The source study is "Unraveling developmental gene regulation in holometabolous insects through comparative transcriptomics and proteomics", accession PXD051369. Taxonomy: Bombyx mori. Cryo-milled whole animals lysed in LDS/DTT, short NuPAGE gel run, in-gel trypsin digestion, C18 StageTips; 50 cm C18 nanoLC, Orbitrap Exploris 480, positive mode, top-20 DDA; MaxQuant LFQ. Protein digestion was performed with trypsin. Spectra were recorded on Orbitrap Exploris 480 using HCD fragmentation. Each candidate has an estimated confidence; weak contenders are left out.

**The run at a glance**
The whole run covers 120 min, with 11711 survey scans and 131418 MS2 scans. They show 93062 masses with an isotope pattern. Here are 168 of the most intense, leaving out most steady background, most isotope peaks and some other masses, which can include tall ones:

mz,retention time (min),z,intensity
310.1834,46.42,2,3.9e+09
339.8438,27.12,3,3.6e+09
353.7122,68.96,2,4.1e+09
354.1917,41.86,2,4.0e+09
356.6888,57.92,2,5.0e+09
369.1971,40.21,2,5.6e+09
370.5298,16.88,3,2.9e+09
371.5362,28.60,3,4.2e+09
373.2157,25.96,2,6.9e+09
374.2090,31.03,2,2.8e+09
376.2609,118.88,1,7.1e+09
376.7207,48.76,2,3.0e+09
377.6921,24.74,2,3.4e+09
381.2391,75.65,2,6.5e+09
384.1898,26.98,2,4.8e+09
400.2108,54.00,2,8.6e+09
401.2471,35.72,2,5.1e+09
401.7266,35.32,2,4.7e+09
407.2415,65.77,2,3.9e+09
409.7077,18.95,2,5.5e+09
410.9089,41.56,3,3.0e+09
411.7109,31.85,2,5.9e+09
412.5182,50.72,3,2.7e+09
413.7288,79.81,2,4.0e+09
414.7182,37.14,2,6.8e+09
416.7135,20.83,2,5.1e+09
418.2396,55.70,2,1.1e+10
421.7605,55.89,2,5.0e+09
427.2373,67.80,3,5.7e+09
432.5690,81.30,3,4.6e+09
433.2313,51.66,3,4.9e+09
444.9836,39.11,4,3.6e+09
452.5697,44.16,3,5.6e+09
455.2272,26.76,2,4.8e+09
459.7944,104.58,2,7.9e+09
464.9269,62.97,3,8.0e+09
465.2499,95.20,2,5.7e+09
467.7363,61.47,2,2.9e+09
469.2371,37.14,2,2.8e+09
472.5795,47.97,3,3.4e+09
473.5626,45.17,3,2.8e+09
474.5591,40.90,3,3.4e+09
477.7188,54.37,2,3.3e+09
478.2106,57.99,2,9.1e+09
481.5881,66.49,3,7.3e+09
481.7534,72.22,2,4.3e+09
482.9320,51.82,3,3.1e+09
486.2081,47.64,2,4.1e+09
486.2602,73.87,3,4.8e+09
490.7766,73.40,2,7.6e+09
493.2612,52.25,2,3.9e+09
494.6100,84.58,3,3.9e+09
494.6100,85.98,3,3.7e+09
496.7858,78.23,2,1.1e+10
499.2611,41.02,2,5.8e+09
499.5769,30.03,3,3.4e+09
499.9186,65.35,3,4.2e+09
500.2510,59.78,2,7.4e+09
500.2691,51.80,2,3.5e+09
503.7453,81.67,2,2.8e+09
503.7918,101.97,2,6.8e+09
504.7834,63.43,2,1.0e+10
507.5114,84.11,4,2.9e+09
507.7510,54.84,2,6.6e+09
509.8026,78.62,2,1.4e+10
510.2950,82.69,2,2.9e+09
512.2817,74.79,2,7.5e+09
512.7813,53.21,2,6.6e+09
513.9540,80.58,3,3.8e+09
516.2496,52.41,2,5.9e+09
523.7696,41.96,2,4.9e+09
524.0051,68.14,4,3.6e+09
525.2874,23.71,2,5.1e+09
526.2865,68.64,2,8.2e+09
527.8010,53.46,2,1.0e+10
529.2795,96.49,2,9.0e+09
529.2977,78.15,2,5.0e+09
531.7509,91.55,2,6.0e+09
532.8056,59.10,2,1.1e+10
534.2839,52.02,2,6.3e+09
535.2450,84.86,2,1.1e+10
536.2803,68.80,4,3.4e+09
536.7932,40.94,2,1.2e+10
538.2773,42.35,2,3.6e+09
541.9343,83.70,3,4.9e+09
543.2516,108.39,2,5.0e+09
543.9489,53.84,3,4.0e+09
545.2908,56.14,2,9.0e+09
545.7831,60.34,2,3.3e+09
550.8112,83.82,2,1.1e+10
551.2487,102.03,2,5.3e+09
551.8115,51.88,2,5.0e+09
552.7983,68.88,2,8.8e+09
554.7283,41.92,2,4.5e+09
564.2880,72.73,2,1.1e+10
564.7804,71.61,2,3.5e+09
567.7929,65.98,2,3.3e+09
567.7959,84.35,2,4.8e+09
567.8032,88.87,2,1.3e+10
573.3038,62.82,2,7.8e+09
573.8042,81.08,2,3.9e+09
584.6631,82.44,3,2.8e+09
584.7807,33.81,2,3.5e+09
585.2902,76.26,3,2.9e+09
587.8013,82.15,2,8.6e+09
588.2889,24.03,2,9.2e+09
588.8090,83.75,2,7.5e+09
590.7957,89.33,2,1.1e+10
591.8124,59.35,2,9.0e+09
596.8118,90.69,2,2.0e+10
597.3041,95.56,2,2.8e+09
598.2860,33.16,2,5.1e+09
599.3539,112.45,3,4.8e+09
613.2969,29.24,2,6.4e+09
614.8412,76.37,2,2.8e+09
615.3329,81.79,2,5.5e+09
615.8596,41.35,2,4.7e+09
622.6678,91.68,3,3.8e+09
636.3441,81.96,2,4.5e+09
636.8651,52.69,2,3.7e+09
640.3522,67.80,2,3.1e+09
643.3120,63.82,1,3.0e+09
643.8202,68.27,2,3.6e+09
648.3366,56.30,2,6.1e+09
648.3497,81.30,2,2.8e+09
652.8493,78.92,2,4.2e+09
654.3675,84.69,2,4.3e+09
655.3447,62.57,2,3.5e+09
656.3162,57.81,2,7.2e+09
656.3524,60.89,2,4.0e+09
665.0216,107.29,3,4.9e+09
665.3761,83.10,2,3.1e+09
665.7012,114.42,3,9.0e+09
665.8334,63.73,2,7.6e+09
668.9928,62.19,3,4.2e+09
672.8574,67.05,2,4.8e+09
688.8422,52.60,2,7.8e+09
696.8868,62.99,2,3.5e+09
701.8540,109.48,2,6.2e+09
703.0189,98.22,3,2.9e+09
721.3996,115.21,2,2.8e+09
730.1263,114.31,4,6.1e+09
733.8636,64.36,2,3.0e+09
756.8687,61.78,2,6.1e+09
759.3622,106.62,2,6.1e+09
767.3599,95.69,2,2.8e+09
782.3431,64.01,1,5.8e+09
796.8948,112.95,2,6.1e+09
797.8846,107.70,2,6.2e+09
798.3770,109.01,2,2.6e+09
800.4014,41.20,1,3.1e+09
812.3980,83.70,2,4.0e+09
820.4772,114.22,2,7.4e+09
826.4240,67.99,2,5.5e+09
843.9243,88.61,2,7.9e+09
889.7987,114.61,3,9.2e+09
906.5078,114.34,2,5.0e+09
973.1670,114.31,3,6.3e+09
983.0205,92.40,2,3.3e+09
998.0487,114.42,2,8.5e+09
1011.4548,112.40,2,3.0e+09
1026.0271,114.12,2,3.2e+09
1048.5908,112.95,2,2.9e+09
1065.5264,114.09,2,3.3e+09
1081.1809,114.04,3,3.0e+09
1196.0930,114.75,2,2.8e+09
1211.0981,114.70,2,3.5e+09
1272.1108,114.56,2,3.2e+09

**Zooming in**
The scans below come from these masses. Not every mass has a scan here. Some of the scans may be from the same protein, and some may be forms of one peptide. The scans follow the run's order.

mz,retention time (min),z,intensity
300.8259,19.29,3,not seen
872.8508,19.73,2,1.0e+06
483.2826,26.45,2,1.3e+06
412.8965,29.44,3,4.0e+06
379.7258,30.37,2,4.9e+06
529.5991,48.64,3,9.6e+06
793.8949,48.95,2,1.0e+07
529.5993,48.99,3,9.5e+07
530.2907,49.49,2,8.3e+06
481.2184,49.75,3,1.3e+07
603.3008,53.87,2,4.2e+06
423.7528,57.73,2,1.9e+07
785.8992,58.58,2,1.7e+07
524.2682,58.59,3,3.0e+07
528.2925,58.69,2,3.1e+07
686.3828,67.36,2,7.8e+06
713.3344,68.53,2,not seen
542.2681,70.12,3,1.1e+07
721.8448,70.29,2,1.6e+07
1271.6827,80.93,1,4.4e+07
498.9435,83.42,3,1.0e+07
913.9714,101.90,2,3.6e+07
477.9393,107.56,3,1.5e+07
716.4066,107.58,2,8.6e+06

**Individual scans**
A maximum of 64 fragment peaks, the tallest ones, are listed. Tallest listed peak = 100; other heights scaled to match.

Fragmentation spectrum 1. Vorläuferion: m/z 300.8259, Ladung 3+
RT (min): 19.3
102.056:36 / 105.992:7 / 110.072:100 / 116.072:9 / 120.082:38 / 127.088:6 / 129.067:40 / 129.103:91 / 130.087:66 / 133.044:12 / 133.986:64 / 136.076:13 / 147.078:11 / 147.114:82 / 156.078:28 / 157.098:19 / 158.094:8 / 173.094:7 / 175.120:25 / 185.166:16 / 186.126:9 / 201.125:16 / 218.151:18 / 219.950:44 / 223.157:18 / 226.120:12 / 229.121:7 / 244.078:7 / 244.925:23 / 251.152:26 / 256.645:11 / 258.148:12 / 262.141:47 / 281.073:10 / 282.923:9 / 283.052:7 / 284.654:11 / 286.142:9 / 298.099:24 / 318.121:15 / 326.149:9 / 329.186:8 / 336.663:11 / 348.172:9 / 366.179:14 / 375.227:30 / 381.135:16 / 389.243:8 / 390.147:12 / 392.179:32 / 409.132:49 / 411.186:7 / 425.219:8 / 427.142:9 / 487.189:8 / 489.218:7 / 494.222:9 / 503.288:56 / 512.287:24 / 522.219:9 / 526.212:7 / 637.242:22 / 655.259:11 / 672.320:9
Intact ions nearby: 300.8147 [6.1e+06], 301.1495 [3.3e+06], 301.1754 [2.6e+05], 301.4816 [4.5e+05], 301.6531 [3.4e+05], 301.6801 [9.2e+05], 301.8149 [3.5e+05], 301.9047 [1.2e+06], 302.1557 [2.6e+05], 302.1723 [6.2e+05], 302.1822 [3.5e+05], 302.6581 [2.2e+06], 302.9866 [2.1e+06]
First choice: none found

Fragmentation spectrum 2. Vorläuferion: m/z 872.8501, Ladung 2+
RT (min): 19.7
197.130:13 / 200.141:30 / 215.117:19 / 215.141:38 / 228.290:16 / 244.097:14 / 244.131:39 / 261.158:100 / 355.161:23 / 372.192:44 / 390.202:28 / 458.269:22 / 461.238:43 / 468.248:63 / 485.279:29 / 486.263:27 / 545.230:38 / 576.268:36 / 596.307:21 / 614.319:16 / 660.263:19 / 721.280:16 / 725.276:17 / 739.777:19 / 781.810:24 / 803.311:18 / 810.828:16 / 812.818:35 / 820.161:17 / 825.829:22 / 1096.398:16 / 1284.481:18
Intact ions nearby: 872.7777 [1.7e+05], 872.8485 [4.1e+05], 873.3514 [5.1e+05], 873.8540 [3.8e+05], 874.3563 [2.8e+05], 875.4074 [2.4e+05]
First choice: no peptide assigned

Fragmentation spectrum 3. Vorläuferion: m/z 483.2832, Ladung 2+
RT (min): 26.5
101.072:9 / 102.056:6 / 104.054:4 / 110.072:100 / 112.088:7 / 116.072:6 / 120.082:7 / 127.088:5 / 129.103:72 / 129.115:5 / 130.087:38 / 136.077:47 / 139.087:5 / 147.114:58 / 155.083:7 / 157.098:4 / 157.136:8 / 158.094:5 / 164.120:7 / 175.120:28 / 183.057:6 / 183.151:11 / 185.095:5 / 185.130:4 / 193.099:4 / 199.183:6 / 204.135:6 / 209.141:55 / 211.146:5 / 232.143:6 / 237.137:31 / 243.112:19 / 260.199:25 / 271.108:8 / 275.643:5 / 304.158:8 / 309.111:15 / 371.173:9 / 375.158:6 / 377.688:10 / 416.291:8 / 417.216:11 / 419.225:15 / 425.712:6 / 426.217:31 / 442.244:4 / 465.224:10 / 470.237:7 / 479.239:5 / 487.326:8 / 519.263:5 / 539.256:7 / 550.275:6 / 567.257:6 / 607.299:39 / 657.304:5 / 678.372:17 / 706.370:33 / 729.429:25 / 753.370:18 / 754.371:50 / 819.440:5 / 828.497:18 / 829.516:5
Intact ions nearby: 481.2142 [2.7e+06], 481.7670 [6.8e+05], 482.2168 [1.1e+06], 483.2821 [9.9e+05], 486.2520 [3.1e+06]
First choice: HVNQAGVLK
Confidence: 0.99
Ion assignments:
y1 147.114
y2 260.199
y4 416.291
y5 487.326
y7 729.429
y8 828.497
b2 237.137
b4 479.239
b5 550.275
b5^2+ 275.643
b6 607.299
b6^2+ 304.158
b7 706.370
b8 819.440
y1-H2O 129.103
y1-NH3 130.087
a2 209.141
a7 678.372
internal GV 157.098
internal NQ 243.112
internal NQAG 371.173
imm(Q) 101.072
imm(H) 110.072

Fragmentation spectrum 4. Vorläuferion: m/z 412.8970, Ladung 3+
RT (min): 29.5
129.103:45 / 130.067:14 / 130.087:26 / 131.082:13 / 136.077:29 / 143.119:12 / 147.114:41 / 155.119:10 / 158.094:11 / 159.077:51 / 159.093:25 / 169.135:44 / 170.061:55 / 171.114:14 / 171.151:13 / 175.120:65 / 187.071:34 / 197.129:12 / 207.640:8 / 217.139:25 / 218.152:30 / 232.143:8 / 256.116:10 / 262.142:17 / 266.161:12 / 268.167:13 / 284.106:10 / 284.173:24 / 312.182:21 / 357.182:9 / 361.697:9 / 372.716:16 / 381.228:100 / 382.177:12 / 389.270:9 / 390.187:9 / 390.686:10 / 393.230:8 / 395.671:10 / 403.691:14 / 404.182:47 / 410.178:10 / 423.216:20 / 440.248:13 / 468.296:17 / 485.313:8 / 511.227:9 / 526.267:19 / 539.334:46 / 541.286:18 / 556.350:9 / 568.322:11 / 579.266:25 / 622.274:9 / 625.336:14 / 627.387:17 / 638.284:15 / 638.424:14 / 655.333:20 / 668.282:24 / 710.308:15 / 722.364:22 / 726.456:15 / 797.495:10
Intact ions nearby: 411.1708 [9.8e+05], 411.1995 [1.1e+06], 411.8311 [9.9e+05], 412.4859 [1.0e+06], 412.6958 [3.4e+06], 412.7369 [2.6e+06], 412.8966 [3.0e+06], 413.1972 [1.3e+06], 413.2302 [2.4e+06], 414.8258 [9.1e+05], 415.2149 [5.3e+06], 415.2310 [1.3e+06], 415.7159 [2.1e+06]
First choice: TGGSHAVAAAPVAK
Confidence: 0.99
Ion assignments:
y1 147.114
y2 218.152
y4^2+ 207.640
y5 485.313
y6 556.350
y7 627.387
y8 726.456
y9 797.495
y13^2+ 568.322
b2 159.077
b6 511.227
b6^2+ 256.116
y1-H2O 129.103
y1-NH3 130.087
a2 131.082

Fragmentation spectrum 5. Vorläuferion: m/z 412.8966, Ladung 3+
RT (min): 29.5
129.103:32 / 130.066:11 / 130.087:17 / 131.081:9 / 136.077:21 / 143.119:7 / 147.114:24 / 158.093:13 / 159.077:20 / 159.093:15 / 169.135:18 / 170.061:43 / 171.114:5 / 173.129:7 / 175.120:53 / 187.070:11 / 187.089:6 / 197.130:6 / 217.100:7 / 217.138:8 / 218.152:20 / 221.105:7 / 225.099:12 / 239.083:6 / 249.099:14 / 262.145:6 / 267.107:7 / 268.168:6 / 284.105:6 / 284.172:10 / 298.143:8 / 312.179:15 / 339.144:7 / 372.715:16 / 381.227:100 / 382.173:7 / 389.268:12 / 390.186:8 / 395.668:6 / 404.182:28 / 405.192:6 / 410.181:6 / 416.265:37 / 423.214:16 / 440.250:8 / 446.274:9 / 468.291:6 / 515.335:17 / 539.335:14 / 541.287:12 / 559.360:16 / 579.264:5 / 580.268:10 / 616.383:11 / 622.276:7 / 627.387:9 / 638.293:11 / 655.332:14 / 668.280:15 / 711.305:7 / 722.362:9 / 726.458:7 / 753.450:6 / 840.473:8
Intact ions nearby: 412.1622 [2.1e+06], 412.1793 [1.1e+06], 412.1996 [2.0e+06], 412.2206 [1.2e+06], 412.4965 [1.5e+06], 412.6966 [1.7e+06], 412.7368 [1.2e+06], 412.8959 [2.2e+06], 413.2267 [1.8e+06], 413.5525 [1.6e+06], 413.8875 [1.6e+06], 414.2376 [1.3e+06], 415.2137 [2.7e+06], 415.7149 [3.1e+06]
The same precursor as scan 4 and at about the same time. Shared peaks include that scan's b2, y1, y2, y7 and y8.
First choice: TGGSHAVAAAPVAK
Confidence: 0.90
Ion assignments:
y1 147.114
y2 218.152
y7 627.387
y8 726.458
b2 159.077
y1-H2O 129.103
y1-NH3 130.087
a2 131.081
Probable co-eluting peptide: FNHSHTVGALR/3 at m/z 413.55, with y1 175.120, y4 416.265, y5 515.335, y6 616.383, y8 840.473

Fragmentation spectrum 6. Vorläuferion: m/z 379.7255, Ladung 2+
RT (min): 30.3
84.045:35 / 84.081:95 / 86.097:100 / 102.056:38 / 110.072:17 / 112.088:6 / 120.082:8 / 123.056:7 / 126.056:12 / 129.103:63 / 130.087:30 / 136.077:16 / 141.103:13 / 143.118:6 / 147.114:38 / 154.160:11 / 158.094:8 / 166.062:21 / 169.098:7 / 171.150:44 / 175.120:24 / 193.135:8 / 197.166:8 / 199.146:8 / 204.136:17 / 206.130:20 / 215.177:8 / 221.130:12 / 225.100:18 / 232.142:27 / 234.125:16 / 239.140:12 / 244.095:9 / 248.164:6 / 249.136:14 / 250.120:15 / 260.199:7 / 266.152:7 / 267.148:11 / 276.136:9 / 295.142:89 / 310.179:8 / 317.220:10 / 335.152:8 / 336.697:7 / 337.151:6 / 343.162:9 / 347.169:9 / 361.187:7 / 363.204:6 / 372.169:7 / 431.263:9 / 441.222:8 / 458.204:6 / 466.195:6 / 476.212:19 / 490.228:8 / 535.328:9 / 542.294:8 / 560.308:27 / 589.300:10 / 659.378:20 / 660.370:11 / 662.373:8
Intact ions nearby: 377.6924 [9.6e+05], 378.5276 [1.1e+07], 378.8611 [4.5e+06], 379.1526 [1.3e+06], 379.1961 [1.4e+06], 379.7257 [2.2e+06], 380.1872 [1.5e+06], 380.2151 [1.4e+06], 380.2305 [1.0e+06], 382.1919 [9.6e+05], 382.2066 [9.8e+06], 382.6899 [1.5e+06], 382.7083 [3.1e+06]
First choice: VVENLGK
Confidence: 0.99
Ion assignments:
y1 147.114
y2 204.136
y3 317.220
y4 431.263
y5 560.308
y6 659.378
b2 199.146
y1-H2O 129.103
y1-NH3 130.087
y5-H2O 542.294
b3-H2O 310.179
a2 171.150
internal VEN 343.162
imm(E-H2O) 84.045
imm(K-NH3) 84.081
imm(L/I) 86.097
imm(E) 102.056

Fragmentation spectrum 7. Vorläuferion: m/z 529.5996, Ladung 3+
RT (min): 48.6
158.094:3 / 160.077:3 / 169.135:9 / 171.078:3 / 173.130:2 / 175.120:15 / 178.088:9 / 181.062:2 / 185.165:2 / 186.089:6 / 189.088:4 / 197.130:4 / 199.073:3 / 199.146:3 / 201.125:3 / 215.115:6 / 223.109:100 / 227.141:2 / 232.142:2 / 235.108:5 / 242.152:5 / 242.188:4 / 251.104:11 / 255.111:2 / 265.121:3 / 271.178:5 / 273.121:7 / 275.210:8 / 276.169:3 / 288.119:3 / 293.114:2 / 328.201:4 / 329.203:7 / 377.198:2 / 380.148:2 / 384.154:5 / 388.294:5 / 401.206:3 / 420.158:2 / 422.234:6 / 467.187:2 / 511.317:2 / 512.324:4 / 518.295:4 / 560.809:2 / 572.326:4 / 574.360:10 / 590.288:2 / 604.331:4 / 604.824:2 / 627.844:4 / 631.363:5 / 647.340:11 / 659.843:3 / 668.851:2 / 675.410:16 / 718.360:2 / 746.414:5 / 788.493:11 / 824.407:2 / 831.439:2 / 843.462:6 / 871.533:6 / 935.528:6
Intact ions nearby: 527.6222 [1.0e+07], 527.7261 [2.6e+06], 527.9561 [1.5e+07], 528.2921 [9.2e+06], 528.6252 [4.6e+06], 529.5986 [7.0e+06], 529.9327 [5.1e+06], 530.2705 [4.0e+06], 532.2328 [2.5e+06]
First choice: SYESGQM[+15.9949]LTGELKK
Confidence: 0.99
Ion assignments:
y2 275.210
y3 388.294
y5 574.360
y6 675.410
y7 788.493
y8 935.528
y10^2+ 560.809
y11^2+ 604.331
y12^2+ 668.851
b2 251.104
b3 380.148
y6-H2O^2+ 329.203
y8-CH4SO 871.533
y11-CH4SO^2+ 572.326
y12-H2O^2+ 659.843
a2 223.109
internal GQ-CO 158.094
internal GQ 186.089
internal LK 242.188
internal SGQ-H2O 255.111
internal YE-CO 265.121
internal SGQ 273.121
internal TGE 288.119
internal YE 293.114
internal LTGE 401.206
internal SGQM[+15.9949] 420.158
Probable co-eluting peptide: ESPVEIETR/2 at m/z 530.27, with y1 175.120, y2 276.169, y4 518.295, y5 647.340, y6 746.414, y7 843.462

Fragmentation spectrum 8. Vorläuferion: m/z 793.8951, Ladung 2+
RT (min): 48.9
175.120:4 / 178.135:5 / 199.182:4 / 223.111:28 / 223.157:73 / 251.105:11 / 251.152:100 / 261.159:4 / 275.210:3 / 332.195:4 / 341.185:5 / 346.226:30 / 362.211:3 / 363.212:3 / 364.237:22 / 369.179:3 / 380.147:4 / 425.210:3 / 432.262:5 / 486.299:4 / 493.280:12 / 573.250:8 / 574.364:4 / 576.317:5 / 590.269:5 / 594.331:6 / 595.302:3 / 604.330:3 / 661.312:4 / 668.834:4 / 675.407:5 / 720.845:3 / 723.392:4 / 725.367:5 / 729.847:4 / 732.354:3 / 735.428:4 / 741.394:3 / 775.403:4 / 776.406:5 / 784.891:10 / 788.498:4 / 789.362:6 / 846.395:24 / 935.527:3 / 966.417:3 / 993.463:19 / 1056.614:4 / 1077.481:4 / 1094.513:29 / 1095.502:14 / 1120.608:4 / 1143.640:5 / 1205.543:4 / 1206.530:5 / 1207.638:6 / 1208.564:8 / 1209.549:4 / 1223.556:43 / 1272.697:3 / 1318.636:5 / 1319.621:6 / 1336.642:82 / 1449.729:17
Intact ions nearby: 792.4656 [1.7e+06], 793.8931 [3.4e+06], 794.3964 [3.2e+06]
Same neutral mass as scan 7, at another charge and at about the same time. Recurring here: scan 7's b2, b3, y2, y5, y6, y7, y8 and y11^2+.
First choice: SYESGQM[+15.9949]LTGELKK
Confidence: 0.90
Ion assignments:
y2 275.210
y5 574.364
y6 675.407
y7 788.498
y8 935.527
y10 1120.608
y11 1207.638
y11^2+ 604.330
b2 251.105
b3 380.147
b13^2+ 720.845
y10-CH4SO 1056.614
y11-CH4SO 1143.640
a2 223.111
precursor-H2O^2+ 784.891

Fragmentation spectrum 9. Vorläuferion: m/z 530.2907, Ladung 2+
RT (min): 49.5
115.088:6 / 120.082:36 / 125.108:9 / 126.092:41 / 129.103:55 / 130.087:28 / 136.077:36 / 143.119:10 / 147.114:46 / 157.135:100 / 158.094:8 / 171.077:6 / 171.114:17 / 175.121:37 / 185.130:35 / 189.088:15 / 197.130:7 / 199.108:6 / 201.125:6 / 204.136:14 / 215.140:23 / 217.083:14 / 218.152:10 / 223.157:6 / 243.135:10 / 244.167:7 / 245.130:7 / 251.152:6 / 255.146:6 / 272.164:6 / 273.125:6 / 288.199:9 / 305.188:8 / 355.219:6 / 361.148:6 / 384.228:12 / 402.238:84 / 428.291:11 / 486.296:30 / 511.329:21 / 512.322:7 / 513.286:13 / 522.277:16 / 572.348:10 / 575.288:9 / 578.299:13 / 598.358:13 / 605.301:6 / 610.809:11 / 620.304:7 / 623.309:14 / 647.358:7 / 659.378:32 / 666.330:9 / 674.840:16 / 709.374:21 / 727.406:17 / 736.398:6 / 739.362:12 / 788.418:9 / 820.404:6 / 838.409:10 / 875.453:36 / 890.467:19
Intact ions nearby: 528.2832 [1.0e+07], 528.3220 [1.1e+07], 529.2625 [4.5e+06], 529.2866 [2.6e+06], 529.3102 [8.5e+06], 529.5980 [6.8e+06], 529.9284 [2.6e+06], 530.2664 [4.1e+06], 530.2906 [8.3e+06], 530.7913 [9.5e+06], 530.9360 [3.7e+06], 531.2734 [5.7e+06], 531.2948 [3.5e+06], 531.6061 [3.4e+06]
First choice: ALSESGLPTGK
Confidence: 0.99
Ion assignments:
y1 147.114
y2 204.136
y3 305.188
y4 402.238
y6 572.348
y7 659.378
y8 788.418
y9 875.453
b2 185.130
b3 272.164
y1-H2O 129.103
y1-NH3 130.087
y4-H2O 384.228
a2 157.135
a3 244.167

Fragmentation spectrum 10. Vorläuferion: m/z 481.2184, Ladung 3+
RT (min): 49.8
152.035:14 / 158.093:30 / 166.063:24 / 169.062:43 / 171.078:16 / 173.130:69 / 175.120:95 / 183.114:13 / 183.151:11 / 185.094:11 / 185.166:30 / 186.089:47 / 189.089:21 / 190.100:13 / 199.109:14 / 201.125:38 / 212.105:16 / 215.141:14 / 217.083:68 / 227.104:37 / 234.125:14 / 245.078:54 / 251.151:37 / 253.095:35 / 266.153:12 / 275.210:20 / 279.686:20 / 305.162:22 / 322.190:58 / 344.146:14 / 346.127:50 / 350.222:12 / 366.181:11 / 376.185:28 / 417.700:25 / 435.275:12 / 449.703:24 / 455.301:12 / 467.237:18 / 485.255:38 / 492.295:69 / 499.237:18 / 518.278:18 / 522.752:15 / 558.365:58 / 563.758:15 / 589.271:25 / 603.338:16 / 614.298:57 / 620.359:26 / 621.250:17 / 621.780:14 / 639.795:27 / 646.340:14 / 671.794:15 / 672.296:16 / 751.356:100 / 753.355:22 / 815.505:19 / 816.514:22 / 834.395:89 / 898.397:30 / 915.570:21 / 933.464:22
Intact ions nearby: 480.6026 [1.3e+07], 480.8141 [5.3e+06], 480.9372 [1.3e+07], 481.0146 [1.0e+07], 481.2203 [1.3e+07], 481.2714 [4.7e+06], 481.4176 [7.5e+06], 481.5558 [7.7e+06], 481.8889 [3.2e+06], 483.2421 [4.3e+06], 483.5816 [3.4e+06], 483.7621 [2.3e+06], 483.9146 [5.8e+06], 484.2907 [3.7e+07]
First choice: VTDEVM[+15.9949]HEYFR
Confidence: 0.90
Ion assignments:
y1 175.120
y2 322.190
y3 485.255
y4 614.298
y5 751.356
y5^2+ 376.185
y6 898.397
y6^2+ 449.703
y7^2+ 499.237
y8^2+ 563.758
y10^2+ 671.794
b2 201.125
y1-NH3 158.093
y2-NH3 305.162
y6-CH4SO 834.395
y6-CH4SO^2+ 417.700
y7-CH4SO 933.464
y7-CH4SO^2+ 467.237
y10-CH4SO^2+ 639.795
b2-H2O 183.114
a2 173.130
internal DEV 344.146
internal TDE 346.127
y10^2+ iso1 672.296

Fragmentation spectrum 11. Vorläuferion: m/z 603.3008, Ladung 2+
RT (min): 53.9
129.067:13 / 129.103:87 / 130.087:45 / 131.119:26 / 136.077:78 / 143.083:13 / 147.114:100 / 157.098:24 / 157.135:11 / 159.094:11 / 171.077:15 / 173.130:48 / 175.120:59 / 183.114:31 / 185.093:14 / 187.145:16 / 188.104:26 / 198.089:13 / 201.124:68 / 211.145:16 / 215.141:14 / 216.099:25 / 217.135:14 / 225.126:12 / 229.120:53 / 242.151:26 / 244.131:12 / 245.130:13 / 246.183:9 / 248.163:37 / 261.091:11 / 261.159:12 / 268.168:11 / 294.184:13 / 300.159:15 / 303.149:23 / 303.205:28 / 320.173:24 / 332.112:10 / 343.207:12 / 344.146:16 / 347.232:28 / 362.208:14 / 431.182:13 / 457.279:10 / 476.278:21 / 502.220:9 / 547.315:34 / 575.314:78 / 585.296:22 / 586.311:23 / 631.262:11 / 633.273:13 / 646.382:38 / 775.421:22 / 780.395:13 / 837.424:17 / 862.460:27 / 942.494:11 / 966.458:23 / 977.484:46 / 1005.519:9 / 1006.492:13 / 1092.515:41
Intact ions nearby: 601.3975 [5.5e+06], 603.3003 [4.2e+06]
First choice: LDDSEVAEVTK
Confidence: 0.99
Ion assignments:
y1 147.114
y2 248.163
y3 347.232
y4 476.278
y5 547.315
y6 646.382
y7 775.421
y8 862.460
y9 977.484
y10 1092.515
b2 229.120
b3 344.146
b4 431.182
y1-H2O 129.103
y1-NH3 130.087
a2 201.124
internal EVA 300.159
internal DSE 332.112

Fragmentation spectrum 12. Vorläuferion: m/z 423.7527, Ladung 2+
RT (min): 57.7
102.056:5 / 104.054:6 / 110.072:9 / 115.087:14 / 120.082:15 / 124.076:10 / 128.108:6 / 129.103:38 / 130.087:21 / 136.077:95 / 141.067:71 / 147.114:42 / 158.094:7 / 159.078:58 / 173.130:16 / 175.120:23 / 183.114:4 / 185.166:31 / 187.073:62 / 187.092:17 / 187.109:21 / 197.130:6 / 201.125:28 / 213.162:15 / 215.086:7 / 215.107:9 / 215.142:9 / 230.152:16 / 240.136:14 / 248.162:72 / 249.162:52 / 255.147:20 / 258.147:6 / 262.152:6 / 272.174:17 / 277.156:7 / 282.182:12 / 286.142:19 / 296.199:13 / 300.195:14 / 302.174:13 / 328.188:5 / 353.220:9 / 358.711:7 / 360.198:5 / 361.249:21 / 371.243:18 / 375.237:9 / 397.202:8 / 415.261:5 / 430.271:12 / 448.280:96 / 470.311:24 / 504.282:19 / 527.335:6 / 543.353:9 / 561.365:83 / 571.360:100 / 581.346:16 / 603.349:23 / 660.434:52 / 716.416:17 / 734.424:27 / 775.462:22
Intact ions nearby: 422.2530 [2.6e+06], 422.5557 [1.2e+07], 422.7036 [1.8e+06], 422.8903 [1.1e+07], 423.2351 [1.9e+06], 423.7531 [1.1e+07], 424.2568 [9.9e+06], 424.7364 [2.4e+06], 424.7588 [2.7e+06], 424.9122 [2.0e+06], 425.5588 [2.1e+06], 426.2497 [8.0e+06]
First choice: ADVISLTK
Confidence: 0.99
Ion assignments:
y1 147.114
y2 248.162
y3 361.249
y4 448.280
y5 561.365
y6 660.434
y7 775.462
b2 187.073
b3 286.142
y1-H2O 129.103
y1-NH3 130.087
y2-H2O 230.152
y4-H2O 430.271
y5-H2O 543.353
a2 159.078
a3 258.147
internal IS-CO 173.130
internal IS-H2O 183.114
internal VI-CO 185.166
internal LT-H2O 197.130
internal IS 201.125
internal VI 213.162
internal LT 215.142
internal VIS-H2O 282.182
internal VIS 300.195
internal SLT 302.174
internal DVI 328.188
internal ISLT 415.261

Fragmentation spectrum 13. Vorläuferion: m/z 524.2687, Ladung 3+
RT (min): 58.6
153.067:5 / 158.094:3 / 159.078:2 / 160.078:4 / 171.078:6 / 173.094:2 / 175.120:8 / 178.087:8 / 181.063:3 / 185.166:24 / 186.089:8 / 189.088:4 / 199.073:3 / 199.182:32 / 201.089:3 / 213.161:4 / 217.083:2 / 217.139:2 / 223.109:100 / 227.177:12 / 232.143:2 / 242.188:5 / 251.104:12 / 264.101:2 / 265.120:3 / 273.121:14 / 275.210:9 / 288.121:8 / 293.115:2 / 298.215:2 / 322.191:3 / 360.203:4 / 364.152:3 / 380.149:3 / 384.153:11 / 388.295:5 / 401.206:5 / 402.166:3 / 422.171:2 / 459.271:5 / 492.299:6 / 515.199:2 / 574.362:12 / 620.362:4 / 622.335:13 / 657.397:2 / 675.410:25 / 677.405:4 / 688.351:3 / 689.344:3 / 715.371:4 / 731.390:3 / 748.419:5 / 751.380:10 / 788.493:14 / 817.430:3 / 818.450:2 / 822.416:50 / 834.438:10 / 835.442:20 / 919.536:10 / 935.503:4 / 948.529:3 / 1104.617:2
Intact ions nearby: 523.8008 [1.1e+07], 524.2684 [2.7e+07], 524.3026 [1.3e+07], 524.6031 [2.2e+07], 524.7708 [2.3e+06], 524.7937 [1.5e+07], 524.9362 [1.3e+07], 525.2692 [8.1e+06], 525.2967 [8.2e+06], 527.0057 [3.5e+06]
Compared with scan 8, the neutral mass is about 15.99 Da lighter. Recurring here: that scan's b2, b3, y2, y5, y6 and y7. Moved by the same mass: that scan's y8 to 919.536, y10 to 1104.617.
First choice: SYESGQMLTGELKK
Confidence: 0.99
Ion assignments:
y2 275.210
y3 388.295
y5 574.362
y6 675.410
y7 788.493
y8 919.536
y10 1104.617
b2 251.104
b3 380.149
y6-H2O 657.397
a2 223.109
internal SGQ 273.121
internal TGE 288.121
internal LTGE 401.206
internal ESGQ 402.166

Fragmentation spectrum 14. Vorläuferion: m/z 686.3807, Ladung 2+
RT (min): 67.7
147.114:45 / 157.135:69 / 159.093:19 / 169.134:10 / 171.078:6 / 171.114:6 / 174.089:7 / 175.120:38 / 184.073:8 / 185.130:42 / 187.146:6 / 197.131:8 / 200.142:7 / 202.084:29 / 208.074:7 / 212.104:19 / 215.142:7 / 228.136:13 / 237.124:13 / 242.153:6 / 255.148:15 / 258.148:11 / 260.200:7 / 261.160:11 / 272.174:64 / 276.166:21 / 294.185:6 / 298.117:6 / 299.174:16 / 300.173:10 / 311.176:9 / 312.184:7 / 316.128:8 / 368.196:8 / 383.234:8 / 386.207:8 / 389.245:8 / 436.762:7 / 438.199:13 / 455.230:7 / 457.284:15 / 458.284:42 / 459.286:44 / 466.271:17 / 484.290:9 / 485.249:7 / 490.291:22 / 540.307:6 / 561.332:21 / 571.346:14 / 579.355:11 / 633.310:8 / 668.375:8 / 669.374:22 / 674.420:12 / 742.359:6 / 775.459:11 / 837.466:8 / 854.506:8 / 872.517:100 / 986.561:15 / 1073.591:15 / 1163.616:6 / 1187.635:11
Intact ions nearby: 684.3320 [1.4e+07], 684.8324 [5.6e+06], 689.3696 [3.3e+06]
First choice: ALNSNPTLATIEK
Confidence: 0.99
Ion assignments:
y1 147.114
y3 389.245
y4 490.291
y5 561.332
y6 674.420
y7 775.459
y8 872.517
y8^2+ 436.762
y9 986.561
y10 1073.591
y11 1187.635
b2 185.130
b3 299.174
b4 386.207
y2-H2O 258.148
y8-H2O 854.506
b4-H2O 368.196
a2 157.135
internal NS-CO 174.089
internal NS-H2O 184.073
internal TL-CO 187.146
internal TL-H2O 197.131
internal LN-CO 200.142
internal NS 202.084
internal NP 212.104
internal TL 215.142
internal LN 228.136
internal NSN-H2O 298.117
internal NSN 316.128
internal PTLA 383.234

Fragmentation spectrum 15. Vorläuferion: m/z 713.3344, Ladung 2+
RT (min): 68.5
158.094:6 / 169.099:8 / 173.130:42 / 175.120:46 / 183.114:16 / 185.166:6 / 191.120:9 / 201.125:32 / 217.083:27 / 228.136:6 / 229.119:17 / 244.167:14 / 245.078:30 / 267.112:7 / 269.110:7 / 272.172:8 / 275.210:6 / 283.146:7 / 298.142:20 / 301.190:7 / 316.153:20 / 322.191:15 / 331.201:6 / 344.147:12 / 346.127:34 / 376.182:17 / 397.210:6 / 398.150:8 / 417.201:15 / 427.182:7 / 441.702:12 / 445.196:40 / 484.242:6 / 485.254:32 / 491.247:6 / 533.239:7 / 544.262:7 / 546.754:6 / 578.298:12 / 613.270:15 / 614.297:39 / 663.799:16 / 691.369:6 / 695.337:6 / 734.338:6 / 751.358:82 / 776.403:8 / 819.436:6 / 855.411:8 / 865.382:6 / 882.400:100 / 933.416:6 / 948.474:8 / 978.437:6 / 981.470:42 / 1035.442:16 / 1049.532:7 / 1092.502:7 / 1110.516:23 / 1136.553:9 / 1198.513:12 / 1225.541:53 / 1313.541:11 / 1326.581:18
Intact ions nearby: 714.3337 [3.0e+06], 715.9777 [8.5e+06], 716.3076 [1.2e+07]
Compared with scan 10, the neutral mass is about 15.98 Da lighter. Recurring here: scan 10's b2, y1, y2, y3, y4, y5 and y5^2+. Moved by the same mass, divided by the ion's charge: scan 10's y6 to 882.400, y6^2+ to 441.702, y10^2+ to 663.799.
First choice: VTDEVMHEYFR
Confidence: 0.99
Ion assignments:
y1 175.120
y2 322.191
y3 485.254
y4 614.297
y5 751.358
y5^2+ 376.182
y6 882.400
y6^2+ 441.702
y7 981.470
y8 1110.516
y9 1225.541
y9^2+ 613.270
y10 1326.581
y10^2+ 663.799
b2 201.125
b3 316.153
b4 445.196
b5 544.262
y1-NH3 158.094
y5-NH3 734.338
y8-H2O 1092.502
y8-H2O^2+ 546.754
b2-H2O 183.114
b3-H2O 298.142
b4-H2O 427.182
a2 173.130
a4 417.201
internal TD 217.083
internal EV 229.119
internal DE 245.078
internal HE 267.112
internal MH 269.110
internal DEV 344.147
internal TDE 346.127
internal MHE 398.150

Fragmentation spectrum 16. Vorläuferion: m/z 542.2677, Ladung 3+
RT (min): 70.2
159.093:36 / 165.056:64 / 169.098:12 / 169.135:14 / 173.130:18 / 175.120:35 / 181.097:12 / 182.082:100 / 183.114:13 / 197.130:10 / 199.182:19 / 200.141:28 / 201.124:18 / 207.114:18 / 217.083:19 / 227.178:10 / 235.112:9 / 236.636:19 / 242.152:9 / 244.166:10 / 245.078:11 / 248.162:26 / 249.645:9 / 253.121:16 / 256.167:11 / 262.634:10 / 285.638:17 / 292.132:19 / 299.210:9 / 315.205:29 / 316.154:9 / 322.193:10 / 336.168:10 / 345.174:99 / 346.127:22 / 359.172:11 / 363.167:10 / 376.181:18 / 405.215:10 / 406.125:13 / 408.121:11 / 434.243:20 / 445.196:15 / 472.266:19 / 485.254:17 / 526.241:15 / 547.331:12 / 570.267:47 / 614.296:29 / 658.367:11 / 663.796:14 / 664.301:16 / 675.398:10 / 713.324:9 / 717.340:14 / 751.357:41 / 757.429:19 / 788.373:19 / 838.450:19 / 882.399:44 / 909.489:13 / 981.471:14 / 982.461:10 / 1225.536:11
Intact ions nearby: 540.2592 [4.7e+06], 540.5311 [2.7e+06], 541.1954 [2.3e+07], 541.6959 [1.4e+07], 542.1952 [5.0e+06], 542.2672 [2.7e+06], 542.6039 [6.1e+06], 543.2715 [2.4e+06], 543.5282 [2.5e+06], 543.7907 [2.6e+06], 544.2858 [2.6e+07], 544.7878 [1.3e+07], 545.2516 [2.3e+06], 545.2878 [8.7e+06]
Relative to scan 15, this peptide measures about 199.13 Da heavier. The peaks in common include scan 15's y3, y4, y5, y5^2+, y6, y7, y9 and y10^2+.
First choice: AKVTDEVMHEYFR
Confidence: 0.99
Ion assignments:
y1 175.120
y2 322.193
y3 485.254
y4 614.296
y5 751.357
y5^2+ 376.181
y6 882.399
y7 981.471
y9 1225.536
y10^2+ 663.796
y11^2+ 713.324
b2 200.141
b3 299.210
b2-NH3 183.114
internal VTD 316.154
internal TDE 346.127
internal VTDE 445.196
y10^2+ iso1 664.301

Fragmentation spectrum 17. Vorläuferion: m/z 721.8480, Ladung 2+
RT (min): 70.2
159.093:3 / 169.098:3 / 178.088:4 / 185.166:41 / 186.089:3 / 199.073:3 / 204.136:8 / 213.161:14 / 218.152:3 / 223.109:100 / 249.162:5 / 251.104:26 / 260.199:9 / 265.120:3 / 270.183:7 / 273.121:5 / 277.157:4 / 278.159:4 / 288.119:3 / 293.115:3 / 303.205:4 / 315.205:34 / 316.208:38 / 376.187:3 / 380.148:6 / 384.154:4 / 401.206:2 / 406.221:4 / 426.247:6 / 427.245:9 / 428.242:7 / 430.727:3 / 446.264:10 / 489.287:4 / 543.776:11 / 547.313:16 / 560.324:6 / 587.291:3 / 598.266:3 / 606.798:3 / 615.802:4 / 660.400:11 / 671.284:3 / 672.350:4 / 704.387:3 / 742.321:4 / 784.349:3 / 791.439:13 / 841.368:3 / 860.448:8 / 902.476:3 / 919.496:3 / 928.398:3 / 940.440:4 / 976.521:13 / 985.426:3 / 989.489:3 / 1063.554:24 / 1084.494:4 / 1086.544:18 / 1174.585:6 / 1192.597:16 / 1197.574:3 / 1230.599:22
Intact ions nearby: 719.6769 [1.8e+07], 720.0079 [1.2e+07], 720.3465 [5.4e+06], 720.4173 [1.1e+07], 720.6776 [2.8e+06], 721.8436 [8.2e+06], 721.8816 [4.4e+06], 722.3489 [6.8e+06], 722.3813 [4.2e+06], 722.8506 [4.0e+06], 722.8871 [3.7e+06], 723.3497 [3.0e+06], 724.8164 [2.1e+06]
Against scan 13, this peptide measures about 128.10 Da lighter. Shared peaks include scan 13's b2 and b3. Moved by the same mass: scan 13's y3 to 260.199 (y2 here), y5 to 446.264 (y4 here), y6 to 547.313 (y5 here), y7 to 660.400 (y6 here), y8 to 791.439 (y7 here).
First choice: SYESGQMLTGELK
Confidence: 0.99
Ion assignments:
y2 260.199
y4 446.264
y5 547.313
y6 660.400
y7 791.439
y8 919.496
y9 976.521
y10 1063.554
y11 1192.597
b2 251.104
b3 380.148
y8-NH3 902.476
y11-H2O 1174.585
a2 223.109
internal GQ 186.089
internal YE-CO 265.120
internal SGQ 273.121
internal TGE 288.119
internal YE 293.115
internal LTGE 401.206
Probable co-eluting peptide: VIGSPEHYAWGVK/2 at m/z 721.88, with b2 213.161, b3 270.183, y3 303.205, y4 489.287, y5 560.324, y7 860.448, y8 989.489, y9 1086.544, b11 1197.574, y11 1230.599

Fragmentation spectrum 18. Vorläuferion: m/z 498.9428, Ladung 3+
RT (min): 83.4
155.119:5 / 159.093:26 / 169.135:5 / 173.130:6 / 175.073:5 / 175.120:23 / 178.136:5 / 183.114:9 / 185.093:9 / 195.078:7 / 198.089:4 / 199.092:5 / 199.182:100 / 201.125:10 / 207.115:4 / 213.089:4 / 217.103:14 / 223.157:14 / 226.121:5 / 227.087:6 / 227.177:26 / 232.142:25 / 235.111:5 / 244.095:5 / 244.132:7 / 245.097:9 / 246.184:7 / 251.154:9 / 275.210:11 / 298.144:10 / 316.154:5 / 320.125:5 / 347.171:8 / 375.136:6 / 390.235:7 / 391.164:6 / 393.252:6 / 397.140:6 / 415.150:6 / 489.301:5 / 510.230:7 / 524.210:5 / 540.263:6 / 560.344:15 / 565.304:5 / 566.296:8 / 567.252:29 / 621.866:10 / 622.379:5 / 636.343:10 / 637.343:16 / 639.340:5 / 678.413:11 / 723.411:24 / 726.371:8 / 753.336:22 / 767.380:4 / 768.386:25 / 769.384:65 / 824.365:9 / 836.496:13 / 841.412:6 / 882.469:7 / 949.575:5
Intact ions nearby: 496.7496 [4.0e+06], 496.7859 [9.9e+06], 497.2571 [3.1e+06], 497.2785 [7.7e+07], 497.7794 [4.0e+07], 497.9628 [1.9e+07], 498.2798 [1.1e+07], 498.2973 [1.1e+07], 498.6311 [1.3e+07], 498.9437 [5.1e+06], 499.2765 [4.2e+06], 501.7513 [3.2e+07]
First choice: ETDSLLIYAVDKK
Confidence: 0.90
Ion assignments:
y2 275.210
y3 390.235
y4 489.301
y5 560.344
y6 723.411
y7 836.496
y8 949.575
b2-H2O 213.089
b4-H2O 415.150

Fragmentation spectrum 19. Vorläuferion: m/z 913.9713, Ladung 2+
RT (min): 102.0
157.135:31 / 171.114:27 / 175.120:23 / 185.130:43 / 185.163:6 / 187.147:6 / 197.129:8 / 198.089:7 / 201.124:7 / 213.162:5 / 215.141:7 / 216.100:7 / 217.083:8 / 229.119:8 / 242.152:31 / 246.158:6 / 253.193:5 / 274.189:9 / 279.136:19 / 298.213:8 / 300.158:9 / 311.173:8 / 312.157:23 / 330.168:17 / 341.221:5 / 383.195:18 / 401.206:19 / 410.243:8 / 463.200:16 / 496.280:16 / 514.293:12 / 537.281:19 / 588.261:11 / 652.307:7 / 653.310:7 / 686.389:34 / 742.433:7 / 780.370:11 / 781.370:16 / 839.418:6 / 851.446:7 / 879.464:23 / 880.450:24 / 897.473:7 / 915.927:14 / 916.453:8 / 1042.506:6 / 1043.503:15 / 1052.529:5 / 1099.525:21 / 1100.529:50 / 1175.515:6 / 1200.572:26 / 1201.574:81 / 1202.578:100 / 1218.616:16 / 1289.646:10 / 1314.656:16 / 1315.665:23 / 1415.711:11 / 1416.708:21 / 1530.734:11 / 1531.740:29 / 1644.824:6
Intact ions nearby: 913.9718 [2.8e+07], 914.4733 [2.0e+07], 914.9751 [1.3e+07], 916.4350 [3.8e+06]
First choice: IAIDTITGYVQDYQAR
Confidence: 0.99
Ion assignments:
y1 175.120
y2 246.158
y4 537.281
y5 652.307
y6 780.370
y8 1042.506
y9 1099.525
y10 1200.572
b2 185.130
b3 298.213
b5 514.293
b5-H2O 496.280
a2 157.135
internal AID 300.158
internal IDT-H2O 312.157
internal IDT 330.168
internal AIDT 401.206

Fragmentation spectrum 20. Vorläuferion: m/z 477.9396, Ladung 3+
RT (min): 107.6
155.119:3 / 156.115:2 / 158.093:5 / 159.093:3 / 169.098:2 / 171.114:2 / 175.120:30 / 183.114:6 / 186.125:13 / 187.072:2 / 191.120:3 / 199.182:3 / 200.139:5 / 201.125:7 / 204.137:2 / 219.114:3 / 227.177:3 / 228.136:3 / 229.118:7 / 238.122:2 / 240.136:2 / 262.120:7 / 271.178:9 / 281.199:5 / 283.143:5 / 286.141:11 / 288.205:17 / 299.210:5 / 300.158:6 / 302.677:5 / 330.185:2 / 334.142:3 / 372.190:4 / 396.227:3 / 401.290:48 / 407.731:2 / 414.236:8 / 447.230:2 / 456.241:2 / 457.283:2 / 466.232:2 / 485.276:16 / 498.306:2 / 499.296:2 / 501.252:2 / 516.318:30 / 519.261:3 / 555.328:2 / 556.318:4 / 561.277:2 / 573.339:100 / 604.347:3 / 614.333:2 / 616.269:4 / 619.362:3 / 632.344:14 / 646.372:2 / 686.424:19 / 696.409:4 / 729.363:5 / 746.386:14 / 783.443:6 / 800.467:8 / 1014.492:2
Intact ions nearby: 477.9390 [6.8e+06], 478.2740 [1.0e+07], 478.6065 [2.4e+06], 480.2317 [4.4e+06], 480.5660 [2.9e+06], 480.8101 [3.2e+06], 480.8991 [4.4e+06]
First choice: GKIDAFNLGDLLR
Confidence: 0.99
Ion assignments:
y1 175.120
y2 288.205
y3 401.290
y4 516.318
y5 573.339
y6 686.424
y7 800.467
b2 186.125
b3 299.210
b4 414.236
b5 485.276
b6 632.344
b7 746.386
y1-NH3 158.093
y2-NH3 271.178
y4-H2O 498.306
y4-NH3 499.296
y5-H2O 555.328
y5-NH3 556.318
y7-NH3 783.443
b2-NH3 169.098
b3-H2O 281.199
b4-H2O 396.227
b6-H2O 614.333
b7-NH3 729.363
b10-NH3 1014.492
a5 457.283
a6 604.347
internal LG 171.114
internal DA 187.072
internal AF-CO 191.120
internal LL-CO 199.182
internal NL-CO 200.139
internal ID-CO 201.125
internal AF 219.114
internal LL 227.177
internal NL 228.136
internal ID 229.118
internal FN 262.120
internal LGD 286.141
internal IDA 300.158
internal DAF 334.142
internal IDAF 447.230

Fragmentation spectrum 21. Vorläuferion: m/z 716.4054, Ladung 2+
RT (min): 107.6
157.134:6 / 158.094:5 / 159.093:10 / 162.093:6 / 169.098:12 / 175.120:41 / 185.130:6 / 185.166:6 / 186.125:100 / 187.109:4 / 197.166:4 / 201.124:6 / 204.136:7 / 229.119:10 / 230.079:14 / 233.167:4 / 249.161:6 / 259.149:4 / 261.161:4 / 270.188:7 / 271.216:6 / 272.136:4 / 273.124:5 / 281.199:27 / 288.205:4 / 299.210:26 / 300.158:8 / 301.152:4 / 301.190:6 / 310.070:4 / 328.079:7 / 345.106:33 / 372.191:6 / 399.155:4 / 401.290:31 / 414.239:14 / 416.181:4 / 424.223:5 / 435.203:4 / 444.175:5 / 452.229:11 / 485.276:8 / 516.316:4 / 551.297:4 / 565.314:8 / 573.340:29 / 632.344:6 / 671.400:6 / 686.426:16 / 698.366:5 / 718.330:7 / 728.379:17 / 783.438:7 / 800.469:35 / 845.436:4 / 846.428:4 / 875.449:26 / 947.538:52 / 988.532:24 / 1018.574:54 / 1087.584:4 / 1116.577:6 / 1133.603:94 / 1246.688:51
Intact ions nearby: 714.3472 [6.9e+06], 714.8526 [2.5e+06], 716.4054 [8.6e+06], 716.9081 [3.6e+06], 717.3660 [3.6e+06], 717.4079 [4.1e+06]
Same neutral mass as scan 20, in a different charge state and at about the same time. Shared peaks include scan 20's b6, y1, y2, y3, y4, y5, y6 and y7.
First choice: GKIDAFNLGDLLR
Confidence: 0.99
Ion assignments:
y1 175.120
y2 288.205
y3 401.290
y4 516.316
y5 573.340
y6 686.426
y7 800.469
y8 947.538
y9 1018.574
y10 1133.603
y11 1246.688
b2 186.125
b3 299.210
b4 414.239
b5 485.276
b6 632.344
y1-NH3 158.094
y7-NH3 783.438
y10-NH3 1116.577
b2-NH3 169.098
b3-H2O 281.199
b7-H2O 728.379
a3 271.216
internal ID-CO 201.124
internal ID 229.119
internal IDA 300.158

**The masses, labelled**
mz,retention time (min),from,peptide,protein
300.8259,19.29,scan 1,unknown,-
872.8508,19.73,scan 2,unknown,-
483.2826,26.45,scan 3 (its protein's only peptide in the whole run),HVNQAGVLK,furin (A0A8R2ATL2) (rests on one peptide)
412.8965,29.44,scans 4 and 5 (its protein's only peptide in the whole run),TGGSHAVAAAPVAK,Cuticle protein (A0A8R2C5T3) (rests on one peptide)
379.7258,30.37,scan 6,VVENLGK,Uncharacterized protein (A0A8R2ARY0)
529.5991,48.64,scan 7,SYESGQM[+15.9949]LTGELKK,"Tryptophan--tRNA ligase, cytoplasmic (A0A8R1WEP8)"
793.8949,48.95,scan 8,SYESGQM[+15.9949]LTGELKK,"Tryptophan--tRNA ligase, cytoplasmic (A0A8R1WEP8)"
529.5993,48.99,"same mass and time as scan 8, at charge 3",SYESGQM[+15.9949]LTGELKK,"Tryptophan--tRNA ligase, cytoplasmic (A0A8R1WEP8)"
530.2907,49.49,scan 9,ALSESGLPTGK,PLCb1
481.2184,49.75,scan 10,VTDEVM[+15.9949]HEYFR,"Tryptophan--tRNA ligase, cytoplasmic (A0A8R1WEP8)"
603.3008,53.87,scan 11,LDDSEVAEVTK,Myosin light chain alkali (A0A8R2QXX4)
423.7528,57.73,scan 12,ADVISLTK,Uncharacterized protein (A0A8R2ARY0)
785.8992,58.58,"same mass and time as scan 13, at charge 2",SYESGQMLTGELKK,"Tryptophan--tRNA ligase, cytoplasmic (A0A8R1WEP8)"
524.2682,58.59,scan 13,SYESGQMLTGELKK,"Tryptophan--tRNA ligase, cytoplasmic (A0A8R1WEP8)"
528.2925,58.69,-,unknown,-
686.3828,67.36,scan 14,ALNSNPTLATIEK,Myosin light chain alkali (A0A8R2QXX4)
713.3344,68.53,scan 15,VTDEVMHEYFR,"Tryptophan--tRNA ligase, cytoplasmic (A0A8R1WEP8)"
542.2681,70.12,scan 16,AKVTDEVMHEYFR,"Tryptophan--tRNA ligase, cytoplasmic (A0A8R1WEP8)"
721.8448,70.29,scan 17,SYESGQMLTGELK,"Tryptophan--tRNA ligase, cytoplasmic (A0A8R1WEP8)"
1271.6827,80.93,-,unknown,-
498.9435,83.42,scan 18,ETDSLLIYAVDKK,Uncharacterized protein (A0A8R2ARY0)
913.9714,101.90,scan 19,IAIDTITGYVQDYQAR,"Tryptophan--tRNA ligase, cytoplasmic (A0A8R1WEP8)"
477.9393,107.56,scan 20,GKIDAFNLGDLLR,Myosin light chain alkali (A0A8R2QXX4)
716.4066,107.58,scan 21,GKIDAFNLGDLLR,Myosin light chain alkali (A0A8R2QXX4)

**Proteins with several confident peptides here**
- Scans 6, 12 and 18: 3 peptides of Uncharacterized protein (101742472, A0A8R2ARY0). These scans cover residues 129-136, 242-248 and 255-267 of its 289 residues.
- Scans 7, 8, 10, 13, 15, 16, 17 and 19: 5 peptides of Tryptophan--tRNA ligase, cytoplasmic (A0A8R1WEP8). These scans cover residues 351-380 and 382-394 of its 400 residues.
- Scans 11, 14, 20 and 21: 3 peptides of Myosin light chain alkali (A0A8R2QXX4). These scans cover residues 25-50 and 117-127 of its 172 residues.